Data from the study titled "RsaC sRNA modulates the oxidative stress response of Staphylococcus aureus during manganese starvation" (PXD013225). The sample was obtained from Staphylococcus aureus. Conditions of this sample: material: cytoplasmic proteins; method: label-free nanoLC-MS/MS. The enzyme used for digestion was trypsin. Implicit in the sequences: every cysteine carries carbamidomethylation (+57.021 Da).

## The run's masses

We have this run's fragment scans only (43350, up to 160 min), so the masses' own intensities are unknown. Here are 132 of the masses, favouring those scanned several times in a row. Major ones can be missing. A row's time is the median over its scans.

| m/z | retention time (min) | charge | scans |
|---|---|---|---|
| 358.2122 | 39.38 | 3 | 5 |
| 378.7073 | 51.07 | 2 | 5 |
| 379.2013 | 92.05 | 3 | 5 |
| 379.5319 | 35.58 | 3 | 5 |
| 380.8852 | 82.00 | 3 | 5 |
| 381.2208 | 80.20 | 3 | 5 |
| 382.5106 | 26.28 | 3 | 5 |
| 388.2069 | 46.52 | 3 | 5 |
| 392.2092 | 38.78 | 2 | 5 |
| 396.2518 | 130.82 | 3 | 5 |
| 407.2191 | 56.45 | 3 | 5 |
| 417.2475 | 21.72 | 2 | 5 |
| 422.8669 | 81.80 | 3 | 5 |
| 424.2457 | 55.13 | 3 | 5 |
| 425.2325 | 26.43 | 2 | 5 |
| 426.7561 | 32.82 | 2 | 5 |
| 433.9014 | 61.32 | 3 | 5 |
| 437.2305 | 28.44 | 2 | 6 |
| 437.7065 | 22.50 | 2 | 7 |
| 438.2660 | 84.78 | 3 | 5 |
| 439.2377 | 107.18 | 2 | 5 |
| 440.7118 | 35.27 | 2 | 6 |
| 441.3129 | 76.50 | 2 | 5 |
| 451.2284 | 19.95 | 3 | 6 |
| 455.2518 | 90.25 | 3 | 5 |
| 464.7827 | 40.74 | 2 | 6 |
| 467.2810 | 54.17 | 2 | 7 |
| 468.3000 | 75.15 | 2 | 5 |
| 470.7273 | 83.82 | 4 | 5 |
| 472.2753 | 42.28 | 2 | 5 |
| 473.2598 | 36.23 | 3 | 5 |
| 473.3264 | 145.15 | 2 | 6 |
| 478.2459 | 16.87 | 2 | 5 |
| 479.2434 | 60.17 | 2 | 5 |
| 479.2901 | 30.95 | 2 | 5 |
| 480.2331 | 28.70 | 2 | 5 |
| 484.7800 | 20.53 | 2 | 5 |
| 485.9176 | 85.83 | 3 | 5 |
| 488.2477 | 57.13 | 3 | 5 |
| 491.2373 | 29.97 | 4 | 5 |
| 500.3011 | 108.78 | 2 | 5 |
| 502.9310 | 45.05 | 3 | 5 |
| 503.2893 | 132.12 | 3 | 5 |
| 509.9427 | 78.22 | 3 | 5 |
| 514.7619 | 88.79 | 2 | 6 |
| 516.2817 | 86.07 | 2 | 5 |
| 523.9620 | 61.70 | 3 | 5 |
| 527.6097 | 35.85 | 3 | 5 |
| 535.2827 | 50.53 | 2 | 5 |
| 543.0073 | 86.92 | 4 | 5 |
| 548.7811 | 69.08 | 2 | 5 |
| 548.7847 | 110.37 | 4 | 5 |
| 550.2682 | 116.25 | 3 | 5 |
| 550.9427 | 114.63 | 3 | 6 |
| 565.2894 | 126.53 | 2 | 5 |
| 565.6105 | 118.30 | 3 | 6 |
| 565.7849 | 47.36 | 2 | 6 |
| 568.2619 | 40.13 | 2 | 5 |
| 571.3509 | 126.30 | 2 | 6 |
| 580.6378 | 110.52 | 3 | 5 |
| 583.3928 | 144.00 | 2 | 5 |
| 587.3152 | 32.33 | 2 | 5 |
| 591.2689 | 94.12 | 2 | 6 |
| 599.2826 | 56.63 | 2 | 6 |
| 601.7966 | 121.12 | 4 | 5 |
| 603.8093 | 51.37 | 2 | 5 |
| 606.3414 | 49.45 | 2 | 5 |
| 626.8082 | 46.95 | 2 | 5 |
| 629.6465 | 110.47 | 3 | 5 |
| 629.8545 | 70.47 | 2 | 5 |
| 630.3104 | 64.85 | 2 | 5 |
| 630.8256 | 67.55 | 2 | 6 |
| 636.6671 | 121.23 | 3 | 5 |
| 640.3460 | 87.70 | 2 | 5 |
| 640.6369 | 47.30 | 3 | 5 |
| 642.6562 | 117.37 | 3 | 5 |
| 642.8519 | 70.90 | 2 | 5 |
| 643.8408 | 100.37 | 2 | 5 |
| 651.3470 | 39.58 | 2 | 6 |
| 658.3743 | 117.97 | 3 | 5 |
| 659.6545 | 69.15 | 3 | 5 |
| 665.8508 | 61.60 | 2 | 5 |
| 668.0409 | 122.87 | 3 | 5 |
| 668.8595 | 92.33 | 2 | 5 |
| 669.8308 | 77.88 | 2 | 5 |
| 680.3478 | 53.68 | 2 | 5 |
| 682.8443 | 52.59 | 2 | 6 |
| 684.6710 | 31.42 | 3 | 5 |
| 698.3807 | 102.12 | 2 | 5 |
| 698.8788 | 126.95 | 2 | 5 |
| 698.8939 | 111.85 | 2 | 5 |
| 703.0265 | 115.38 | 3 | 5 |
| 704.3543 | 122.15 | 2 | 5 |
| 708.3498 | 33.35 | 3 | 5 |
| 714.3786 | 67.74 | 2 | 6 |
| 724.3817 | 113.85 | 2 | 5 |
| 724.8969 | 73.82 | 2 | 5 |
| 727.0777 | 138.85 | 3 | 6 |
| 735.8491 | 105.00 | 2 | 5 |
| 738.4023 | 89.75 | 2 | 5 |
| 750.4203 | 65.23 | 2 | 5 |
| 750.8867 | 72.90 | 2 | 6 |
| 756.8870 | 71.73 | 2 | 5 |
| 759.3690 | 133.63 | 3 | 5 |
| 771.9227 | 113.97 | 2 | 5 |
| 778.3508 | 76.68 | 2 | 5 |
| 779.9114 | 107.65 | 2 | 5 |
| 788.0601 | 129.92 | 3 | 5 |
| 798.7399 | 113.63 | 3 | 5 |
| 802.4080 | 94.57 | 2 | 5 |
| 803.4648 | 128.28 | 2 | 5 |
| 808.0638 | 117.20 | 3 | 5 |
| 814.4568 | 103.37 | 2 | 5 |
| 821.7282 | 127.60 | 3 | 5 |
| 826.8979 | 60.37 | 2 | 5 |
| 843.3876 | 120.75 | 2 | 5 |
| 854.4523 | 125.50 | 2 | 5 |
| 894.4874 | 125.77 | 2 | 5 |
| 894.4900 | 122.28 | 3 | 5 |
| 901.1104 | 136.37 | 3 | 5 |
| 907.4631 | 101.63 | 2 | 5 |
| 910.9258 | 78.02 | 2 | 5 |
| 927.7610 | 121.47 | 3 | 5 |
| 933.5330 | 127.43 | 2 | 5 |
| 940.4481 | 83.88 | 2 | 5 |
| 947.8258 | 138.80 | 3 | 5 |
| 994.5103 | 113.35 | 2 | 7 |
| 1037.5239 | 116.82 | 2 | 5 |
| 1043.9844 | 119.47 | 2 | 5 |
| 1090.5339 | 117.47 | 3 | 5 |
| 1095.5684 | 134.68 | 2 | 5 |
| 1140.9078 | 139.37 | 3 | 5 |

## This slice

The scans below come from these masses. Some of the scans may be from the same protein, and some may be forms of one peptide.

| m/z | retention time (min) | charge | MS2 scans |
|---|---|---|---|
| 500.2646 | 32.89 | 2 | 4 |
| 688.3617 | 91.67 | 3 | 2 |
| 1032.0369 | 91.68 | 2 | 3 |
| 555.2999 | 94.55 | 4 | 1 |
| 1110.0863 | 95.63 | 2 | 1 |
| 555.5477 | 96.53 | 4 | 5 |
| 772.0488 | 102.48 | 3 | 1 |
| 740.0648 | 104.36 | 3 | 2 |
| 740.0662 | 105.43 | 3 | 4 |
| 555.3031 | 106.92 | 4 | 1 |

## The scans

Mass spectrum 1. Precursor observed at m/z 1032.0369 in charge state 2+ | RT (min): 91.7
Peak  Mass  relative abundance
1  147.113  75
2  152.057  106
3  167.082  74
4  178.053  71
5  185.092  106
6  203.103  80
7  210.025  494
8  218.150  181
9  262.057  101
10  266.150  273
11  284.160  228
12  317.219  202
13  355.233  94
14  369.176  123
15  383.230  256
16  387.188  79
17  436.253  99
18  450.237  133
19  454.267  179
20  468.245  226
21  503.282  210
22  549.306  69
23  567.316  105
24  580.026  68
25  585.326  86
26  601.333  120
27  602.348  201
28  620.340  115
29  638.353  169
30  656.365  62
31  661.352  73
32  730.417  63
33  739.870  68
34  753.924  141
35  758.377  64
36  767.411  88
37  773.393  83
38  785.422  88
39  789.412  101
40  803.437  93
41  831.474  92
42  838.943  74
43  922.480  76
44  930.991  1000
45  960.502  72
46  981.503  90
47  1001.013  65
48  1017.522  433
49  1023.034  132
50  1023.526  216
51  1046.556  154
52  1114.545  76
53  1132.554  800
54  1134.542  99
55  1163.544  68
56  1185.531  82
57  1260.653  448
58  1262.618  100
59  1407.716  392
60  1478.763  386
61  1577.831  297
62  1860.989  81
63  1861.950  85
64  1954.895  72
Best candidate: TTPSVVAFKN(deam)GETQVGEVAK
Match confidence: confident
Source protein: Chaperone protein DnaK (dnaK, P64407)
Fragment ions:
147.113,y1
185.092,b2-H2O
203.103,b2
218.150,y2
266.150,PSV-H2O internal
284.160,PSV internal
317.219,y3
369.176,b4-H2O
383.230,PSVV internal
387.188,b4
454.267,PSVVA internal
468.245,b5-H2O
503.282,y5
567.316,b6-H2O
585.326,b6
601.333,PSVVAF internal
602.348,y6
638.353,b7-H2O
656.365,b7
730.417,y7
739.870,y14^2
785.422,b8-H2O
789.412,y15^2
803.437,b8
838.943,y16^2
922.480,y18-NH3^2
930.991,y18^2
960.502,y9
981.503,y19^2
1017.522,y10
1023.034,precursor-H2O^2
1023.526,precursor-NH3^2
1046.556,b10
1114.545,y11-H2O
1132.554,y11
1260.653,y12
1407.716,y13
1478.763,y14
1577.831,y15
1860.989,y18

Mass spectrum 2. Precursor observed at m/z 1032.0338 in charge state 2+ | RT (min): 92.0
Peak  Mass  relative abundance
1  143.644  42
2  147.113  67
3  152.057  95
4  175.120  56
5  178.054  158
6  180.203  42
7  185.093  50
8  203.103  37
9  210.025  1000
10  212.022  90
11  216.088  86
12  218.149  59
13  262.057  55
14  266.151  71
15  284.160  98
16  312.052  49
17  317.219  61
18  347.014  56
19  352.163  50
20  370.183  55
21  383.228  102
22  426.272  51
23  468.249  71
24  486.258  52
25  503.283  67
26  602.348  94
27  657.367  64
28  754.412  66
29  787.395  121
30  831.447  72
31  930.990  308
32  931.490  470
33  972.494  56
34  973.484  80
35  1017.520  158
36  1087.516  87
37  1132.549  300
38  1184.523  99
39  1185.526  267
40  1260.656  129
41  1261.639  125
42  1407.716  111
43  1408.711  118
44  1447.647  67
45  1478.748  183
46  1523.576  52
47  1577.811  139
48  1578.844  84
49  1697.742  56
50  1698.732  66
The same precursor as scan 1 and at about the same time. Recurring here: that scan's y6, y10, y11, y12, y13, y14, y15 and y18^2.
Best candidate: TTPSVVAFKN(deam)GETQVGEVAK
Match confidence: confident
Source protein: Chaperone protein DnaK (dnaK, P64407)
Fragment ions:
147.113,y1
185.093,b2-H2O
203.103,b2
218.149,y2
266.151,PSV-H2O internal
284.160,PSV internal
317.219,y3
383.228,PSVV internal
468.249,b5-H2O
486.258,b5
503.283,y5
602.348,y6
831.447,y8
930.990,y18^2
931.490,y18^2 13C
972.494,y19-H2O^2
1017.520,y10
1132.549,y11
1260.656,y12
1407.716,y13
1408.711,y13 13C
1478.748,y14
1577.811,y15

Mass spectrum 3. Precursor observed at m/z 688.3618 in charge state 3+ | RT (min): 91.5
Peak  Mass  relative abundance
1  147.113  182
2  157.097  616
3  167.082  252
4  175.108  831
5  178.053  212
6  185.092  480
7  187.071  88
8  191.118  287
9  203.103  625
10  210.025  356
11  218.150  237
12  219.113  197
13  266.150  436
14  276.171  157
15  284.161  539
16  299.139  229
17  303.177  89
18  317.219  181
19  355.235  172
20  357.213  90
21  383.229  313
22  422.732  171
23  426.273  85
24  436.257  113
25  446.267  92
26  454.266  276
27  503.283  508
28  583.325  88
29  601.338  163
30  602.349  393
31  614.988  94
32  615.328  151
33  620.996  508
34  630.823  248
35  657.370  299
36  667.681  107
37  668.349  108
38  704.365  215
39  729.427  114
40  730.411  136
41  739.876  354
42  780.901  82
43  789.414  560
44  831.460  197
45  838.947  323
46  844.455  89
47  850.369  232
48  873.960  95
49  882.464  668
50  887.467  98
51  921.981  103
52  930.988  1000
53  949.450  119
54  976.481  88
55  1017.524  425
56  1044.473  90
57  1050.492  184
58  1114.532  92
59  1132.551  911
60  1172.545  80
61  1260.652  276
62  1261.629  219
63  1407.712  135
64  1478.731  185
The same neutral mass as scan 1, at another charge and at about the same time. Recurring here: scan 1's y10, y11, y12, y13, y14^2, y15^2, y16^2 and y18^2.
Best candidate: TTPSVVAFKN(deam)GETQVGEVAK
Match confidence: confident
Source protein: Chaperone protein DnaK (dnaK, P64407)
Fragment ions:
147.113,y1
157.097,VG internal
175.108,a2
185.092,b2-H2O
187.071,GE internal
191.118,AF-CO internal
203.103,b2
218.150,y2
219.113,AF internal
266.150,PSV-H2O internal
276.171,FK internal
284.161,PSV internal
317.219,y3
357.213,SVVA internal
383.229,PSVV internal
454.266,PSVVA internal
503.283,y5
601.338,PSVVAF internal
602.349,y6
620.996,y18^3
630.823,y12^2
704.365,y13^2
730.411,y7
739.876,y14^2
780.901,b15^2
789.414,y15^2
831.460,y8
838.947,y16^2
882.464,y17^2
921.981,y18-H2O^2
930.988,y18^2
1017.524,y10
1114.532,y11-H2O
1132.551,y11
1260.652,y12
1407.712,y13

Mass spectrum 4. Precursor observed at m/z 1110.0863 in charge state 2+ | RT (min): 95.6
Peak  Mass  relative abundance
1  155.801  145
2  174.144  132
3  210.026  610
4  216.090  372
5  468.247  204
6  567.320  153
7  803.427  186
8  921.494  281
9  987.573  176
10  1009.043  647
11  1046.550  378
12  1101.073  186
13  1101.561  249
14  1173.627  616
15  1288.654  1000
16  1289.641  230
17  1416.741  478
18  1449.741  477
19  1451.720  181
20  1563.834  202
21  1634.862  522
Against scan 3, this peptide measures about 156.09 Da heavier. Shifted by that mass: scan 3's y8 to 987.573 (y9 here), y10 to 1173.627 (y11 here), y11 to 1288.654 (y12 here), y12 to 1416.741 (y13 here), y13 to 1563.834 (y14 here).
Best candidate: TTPSVVAFKN(deam)GETQVGEVAKR
Match confidence: fairly confident
Source protein: Chaperone protein DnaK (dnaK, P64407)
Fragment ions:
468.247,b5-H2O
567.320,b6-H2O
803.427,b8
987.573,y9
1009.043,y19^2
1046.550,b10
1101.073,precursor-H2O^2
1101.561,precursor-NH3^2
1173.627,y11
1288.654,y12
1416.741,y13
1563.834,y14
1634.862,y15

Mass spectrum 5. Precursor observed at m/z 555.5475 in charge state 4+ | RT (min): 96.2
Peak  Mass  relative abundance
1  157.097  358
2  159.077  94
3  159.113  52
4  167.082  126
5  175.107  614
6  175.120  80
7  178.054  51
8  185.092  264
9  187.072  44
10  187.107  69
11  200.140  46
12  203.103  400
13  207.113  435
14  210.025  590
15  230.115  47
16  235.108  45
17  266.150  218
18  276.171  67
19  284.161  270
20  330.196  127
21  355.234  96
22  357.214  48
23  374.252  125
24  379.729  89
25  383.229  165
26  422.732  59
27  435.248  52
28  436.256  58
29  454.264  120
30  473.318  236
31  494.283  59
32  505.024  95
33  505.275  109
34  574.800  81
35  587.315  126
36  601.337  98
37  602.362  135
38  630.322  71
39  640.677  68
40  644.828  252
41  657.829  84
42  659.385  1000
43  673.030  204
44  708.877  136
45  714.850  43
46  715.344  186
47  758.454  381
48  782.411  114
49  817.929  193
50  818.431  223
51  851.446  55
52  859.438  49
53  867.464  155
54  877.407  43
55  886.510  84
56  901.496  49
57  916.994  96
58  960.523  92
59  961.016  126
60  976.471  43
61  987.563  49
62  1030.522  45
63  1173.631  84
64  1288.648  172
The same neutral mass as scan 4, in a different charge state. Recurring here: that scan's y9, y11 and y12.
Best candidate: TTPSVVAFKN(deam)GETQVGEVAKR
Match confidence: confident
Source protein: Chaperone protein DnaK (dnaK, P64407)
Fragment ions:
157.097,VG internal
159.077,GE-CO internal
159.113,SV-CO internal
175.107,a2
175.120,y1
185.092,b2-H2O
187.072,GE internal
187.107,SV internal
200.140,AK internal
203.103,b2
230.115,TQ internal
266.150,PSV-H2O internal
276.171,FK internal
284.161,PSV internal
330.196,y6^2
357.214,SVVA internal
374.252,y3
379.729,y7^2
383.229,PSVV internal
435.248,y8-NH3^2
454.264,PSVVA internal
473.318,y4
494.283,y9^2
505.024,y19^4
505.275,y19^4 13C
587.315,y11^2
601.337,PSVVAF internal
602.362,y5
640.677,y18^3
644.828,y12^2
659.385,y6
673.030,y19^3
708.877,y13^2
758.454,y7
782.411,y14^2
817.929,y15^2
818.431,y15^2 13C
867.464,y16^2
886.510,y8
916.994,y17^2
960.523,y18^2
961.016,y18^2 13C
987.563,y9
1173.631,y11
1288.648,y12

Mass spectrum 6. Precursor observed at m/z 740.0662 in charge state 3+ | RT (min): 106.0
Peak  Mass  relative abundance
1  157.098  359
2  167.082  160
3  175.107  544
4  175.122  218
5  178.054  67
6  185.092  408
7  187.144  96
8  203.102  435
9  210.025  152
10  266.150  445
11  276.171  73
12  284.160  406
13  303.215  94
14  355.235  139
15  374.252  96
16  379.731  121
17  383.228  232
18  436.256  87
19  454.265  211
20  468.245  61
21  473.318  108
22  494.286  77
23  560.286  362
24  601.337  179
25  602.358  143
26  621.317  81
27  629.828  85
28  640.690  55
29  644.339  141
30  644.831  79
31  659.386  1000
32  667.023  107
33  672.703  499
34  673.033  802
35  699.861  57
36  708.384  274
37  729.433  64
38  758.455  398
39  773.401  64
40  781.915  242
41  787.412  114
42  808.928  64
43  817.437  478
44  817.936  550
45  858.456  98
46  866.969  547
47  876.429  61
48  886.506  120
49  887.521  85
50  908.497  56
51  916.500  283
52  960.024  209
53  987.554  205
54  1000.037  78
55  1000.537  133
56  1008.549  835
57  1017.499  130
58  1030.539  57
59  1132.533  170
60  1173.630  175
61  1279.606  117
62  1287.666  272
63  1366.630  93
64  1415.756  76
Compared with scan 4, this peptide measures about 0.98 Da lighter. Shared peaks include that scan's y9 and y11. Moved by the same mass, divided by the ion's charge: scan 4's y12 to 1287.666, y13 to 1415.756, y19^2 to 1008.549.
Best candidate: TTPSVVAFKNGETQVGEVAKR
Match confidence: confident
Source protein: Chaperone protein DnaK (dnaK, P64407)
Fragment ions:
157.098,VG internal
175.107,a2
175.122,y1
185.092,b2-H2O
203.102,b2
266.150,PSV-H2O internal
276.171,FK internal
284.160,PSV internal
303.215,y2
374.252,y3
379.731,y7^2
383.228,PSVV internal
454.265,PSVVA internal
468.245,b5-H2O
473.318,y4
494.286,y9^2
601.337,PSVVAF internal
602.358,y5
644.339,y12^2
659.386,y6
672.703,y19^3
673.033,y19^3 13C
699.861,y13-NH3^2
708.384,y13^2
758.455,y7
773.401,y14-NH3^2
781.915,y14^2
808.928,b16^2
817.437,y15^2
817.936,y15^2 13C
858.456,y16-NH3^2
866.969,y16^2
886.506,y8
916.500,y17^2
960.024,y18^2
987.554,y9
1000.037,y19-NH3^2
1000.537,y19-NH3^2 13C
1008.549,y19^2
1173.630,y11
1287.666,y12
1415.756,y13

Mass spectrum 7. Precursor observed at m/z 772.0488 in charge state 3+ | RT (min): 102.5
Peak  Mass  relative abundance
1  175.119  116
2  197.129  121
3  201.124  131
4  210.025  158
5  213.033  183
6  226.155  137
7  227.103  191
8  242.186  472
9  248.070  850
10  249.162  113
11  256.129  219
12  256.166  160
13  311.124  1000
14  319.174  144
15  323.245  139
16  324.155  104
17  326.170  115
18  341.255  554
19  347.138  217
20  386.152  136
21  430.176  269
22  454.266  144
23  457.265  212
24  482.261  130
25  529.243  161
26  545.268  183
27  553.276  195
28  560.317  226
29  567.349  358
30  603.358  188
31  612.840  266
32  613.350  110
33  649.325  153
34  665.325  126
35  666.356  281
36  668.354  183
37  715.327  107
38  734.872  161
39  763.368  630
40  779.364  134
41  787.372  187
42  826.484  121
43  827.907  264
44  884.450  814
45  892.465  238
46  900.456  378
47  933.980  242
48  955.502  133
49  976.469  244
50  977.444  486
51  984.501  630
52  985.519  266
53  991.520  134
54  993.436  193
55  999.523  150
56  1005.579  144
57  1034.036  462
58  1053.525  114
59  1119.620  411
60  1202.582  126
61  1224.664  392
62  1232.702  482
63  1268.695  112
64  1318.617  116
Best candidate: SCVTVLEGDEPKVIQNPEGSR
Match confidence: confident
Source protein: Chaperone protein DnaK (dnaK, P64407)
Fragment ions:
175.119,y1
248.070,b2
319.174,y3
341.255,KVI internal
347.138,b3
430.176,b4-H2O
454.266,EPKV internal
529.243,b5-H2O
545.268,y5
612.840,y11^2
668.354,y12-H2O^2
734.872,y13^2
787.372,y7
827.907,y15^2
884.450,y16^2
900.456,y8
933.980,b17^2
984.501,y18^2
999.523,y9
1034.036,y19^2
1224.664,y11

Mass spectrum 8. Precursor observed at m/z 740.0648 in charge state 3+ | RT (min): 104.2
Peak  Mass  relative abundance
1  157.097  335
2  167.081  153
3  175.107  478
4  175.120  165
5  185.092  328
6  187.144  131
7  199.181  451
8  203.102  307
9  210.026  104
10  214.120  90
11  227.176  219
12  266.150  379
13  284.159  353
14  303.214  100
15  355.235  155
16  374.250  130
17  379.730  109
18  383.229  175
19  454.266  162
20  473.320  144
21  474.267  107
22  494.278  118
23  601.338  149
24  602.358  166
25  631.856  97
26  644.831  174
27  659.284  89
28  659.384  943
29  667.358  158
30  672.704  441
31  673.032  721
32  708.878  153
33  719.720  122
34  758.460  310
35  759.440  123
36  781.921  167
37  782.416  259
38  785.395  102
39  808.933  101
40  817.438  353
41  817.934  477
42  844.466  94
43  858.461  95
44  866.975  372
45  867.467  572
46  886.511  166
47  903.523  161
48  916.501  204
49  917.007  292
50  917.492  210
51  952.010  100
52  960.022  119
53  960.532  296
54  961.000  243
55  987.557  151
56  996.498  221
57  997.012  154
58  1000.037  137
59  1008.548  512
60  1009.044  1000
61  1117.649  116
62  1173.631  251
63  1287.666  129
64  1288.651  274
The same precursor as scan 6, but 2 min earlier. The peaks in common include scan 6's y12, y14^2, y15^2, y16^2, y17^2, y18^2, y19^2 and y19^3.
Best candidate: TTPSVVAFKNGETQVGEVAKR
Match confidence: confident
Source protein: Chaperone protein DnaK (dnaK, P64407)
Fragment ions:
175.107,a2
175.120,y1
185.092,b2-H2O
203.102,b2
266.150,PSV-H2O internal
284.159,PSV internal
303.214,y2
374.250,y3
379.730,y7^2
383.229,PSVV internal
454.266,PSVVA internal
473.320,y4
494.278,y9^2
601.338,PSVVAF internal
602.358,y5
659.384,y6
672.704,y19^3
673.032,y19^3 13C
758.460,y7
781.921,y14^2
782.416,y14^2 13C
808.933,b16^2
817.438,y15^2
817.934,y15^2 13C
858.461,y16-NH3^2
866.975,y16^2
886.511,y8
916.501,y17^2
917.007,y17^2 13C
960.022,y18^2
987.557,y9
1000.037,y19-NH3^2
1008.548,y19^2
1009.044,y19^2 13C
1173.631,y11
1287.666,y12

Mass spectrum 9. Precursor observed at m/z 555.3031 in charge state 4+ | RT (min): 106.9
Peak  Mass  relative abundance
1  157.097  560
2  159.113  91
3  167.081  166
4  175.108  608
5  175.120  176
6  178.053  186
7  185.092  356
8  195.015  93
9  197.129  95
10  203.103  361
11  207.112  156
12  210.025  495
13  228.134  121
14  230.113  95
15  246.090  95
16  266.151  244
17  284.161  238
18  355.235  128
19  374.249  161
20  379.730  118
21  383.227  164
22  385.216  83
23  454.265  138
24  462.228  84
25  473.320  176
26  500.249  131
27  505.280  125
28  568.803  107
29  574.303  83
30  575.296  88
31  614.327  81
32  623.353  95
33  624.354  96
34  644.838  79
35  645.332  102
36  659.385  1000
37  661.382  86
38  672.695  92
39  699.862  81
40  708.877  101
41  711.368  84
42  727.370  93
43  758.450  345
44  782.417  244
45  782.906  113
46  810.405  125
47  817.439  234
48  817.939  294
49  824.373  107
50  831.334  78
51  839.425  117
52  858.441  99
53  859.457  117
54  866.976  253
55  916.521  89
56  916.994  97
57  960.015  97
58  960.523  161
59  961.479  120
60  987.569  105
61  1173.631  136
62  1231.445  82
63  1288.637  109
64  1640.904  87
The same neutral mass as scan 6, in a different charge state. Shared peaks include that scan's y7^2, y9, y11, y15^2, y16^2, y17^2, y18^2 and y19^3.
Best candidate: TTPSVVAFKNGETQVGEVAKR
Match confidence: confident
Source protein: Chaperone protein DnaK (dnaK, P64407)
Fragment ions:
157.097,VG internal
175.108,a2
175.120,y1
185.092,b2-H2O
203.103,b2
228.134,QV internal
230.113,TQ internal
266.151,PSV-H2O internal
284.161,PSV internal
374.249,y3
379.730,y7^2
383.227,PSVV internal
454.265,PSVVA internal
473.320,y4
659.385,y6
672.695,y19^3
699.862,y13-NH3^2
758.450,y7
817.439,y15^2
817.939,y15^2 13C
858.441,y16-NH3^2
866.976,y16^2
916.521,y17^2
960.015,y18^2
960.523,y18^2 13C
987.569,y9
1173.631,y11

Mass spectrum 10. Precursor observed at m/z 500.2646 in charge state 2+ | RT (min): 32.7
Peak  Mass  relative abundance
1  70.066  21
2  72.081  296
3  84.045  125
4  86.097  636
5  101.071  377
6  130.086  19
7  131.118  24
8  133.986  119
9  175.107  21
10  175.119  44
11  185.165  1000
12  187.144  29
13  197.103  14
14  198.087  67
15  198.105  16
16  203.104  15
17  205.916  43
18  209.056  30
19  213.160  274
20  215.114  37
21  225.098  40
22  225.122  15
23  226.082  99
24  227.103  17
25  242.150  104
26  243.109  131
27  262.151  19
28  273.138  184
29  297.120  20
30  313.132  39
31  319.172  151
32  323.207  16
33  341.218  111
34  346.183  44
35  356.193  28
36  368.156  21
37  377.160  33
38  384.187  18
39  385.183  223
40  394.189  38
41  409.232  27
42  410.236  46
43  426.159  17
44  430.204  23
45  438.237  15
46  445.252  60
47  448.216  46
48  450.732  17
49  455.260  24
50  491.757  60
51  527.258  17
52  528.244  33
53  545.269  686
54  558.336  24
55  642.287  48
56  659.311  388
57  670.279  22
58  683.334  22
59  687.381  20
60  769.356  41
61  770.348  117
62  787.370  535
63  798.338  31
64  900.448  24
Against scan 7, the neutral mass is about 1314.61 Da lighter. Shared peaks include that scan's y1, y3, y5, y7 and y8.
Best candidate: VIQNPEGSR
Match confidence: confident
Source protein: Chaperone protein DnaK (dnaK, P64407)
Fragment ions:
70.066,P immonium
72.081,V immonium
84.045,E-H2O immonium
86.097,L/I immonium
101.071,Q immonium
175.119,y1
185.165,a2
213.160,b2
215.114,QN-CO internal
227.103,PE internal
242.150,IQ internal
243.109,QN internal
262.151,y2
273.138,y5^2
319.172,y3
323.207,b3-H2O
341.218,b3
356.193,IQN internal
385.183,y7-H2O^2
394.189,y7^2
430.204,y4-H2O
438.237,b4-NH3
448.216,y4
450.732,y8^2
455.260,b4
527.258,y5-H2O
528.244,y5-NH3
545.269,y5
642.287,y6-NH3
659.311,y6
769.356,y7-H2O
770.348,y7-NH3
787.370,y7
900.448,y8

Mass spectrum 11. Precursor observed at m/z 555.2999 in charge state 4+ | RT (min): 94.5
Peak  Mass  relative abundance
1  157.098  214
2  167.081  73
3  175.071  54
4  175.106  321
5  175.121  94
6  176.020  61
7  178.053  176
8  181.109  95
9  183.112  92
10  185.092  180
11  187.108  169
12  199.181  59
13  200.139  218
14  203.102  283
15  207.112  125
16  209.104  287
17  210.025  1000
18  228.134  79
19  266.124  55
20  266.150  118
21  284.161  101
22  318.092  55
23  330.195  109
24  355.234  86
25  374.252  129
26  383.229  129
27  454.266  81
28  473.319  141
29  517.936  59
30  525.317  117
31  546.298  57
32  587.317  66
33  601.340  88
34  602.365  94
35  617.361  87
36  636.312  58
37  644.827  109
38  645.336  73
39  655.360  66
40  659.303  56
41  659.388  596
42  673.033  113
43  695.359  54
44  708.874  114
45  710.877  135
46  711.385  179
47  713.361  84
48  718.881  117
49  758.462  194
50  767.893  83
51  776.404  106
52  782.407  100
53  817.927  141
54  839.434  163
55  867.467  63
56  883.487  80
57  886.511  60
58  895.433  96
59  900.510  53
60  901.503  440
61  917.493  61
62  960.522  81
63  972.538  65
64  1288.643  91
The same neutral mass as scan 8, at another charge, but 10 min earlier. Shared peaks include scan 8's b2, y1, y3, y4, y5, y6, y7 and y8.
Best candidate: TTPSVVAFKNGETQVGEVAKR
Match confidence: fairly confident
Source protein: Chaperone protein DnaK (dnaK, P64407)
Fragment ions:
175.106,a2
175.121,y1
185.092,b2-H2O
203.102,b2
266.150,PSV-H2O internal
284.161,PSV internal
330.195,y6^2
374.252,y3
383.229,PSVV internal
454.266,PSVVA internal
473.319,y4
587.317,y11^2
601.340,PSVVAF internal
602.365,y5
659.388,y6
758.462,y7
886.511,y8

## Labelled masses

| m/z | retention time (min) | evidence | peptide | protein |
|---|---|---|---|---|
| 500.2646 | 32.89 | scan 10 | VIQNPEGSR | dnaK |
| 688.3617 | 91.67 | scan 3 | TTPSVVAFKN(deam)GETQVGEVAK | dnaK |
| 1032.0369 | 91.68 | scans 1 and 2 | TTPSVVAFKN(deam)GETQVGEVAK | dnaK |
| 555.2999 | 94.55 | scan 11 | TTPSVVAFKNGETQVGEVAKR | dnaK |
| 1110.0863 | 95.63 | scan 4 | TTPSVVAFKN(deam)GETQVGEVAKR | dnaK |
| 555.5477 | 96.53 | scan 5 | TTPSVVAFKN(deam)GETQVGEVAKR | dnaK |
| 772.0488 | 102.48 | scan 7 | SCVTVLEGDEPKVIQNPEGSR | dnaK |
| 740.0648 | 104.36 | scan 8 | TTPSVVAFKNGETQVGEVAKR | dnaK |
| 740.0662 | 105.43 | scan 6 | TTPSVVAFKNGETQVGEVAKR | dnaK |
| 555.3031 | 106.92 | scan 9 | TTPSVVAFKNGETQVGEVAKR | dnaK |

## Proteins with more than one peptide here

- Scans 1, 2, 3, 4, 5, 6, 7, 8, 9, 10 and 11: 4 peptides of Chaperone protein DnaK (dnaK, P64407). These scans cover residues 14-55 of its 610 residues.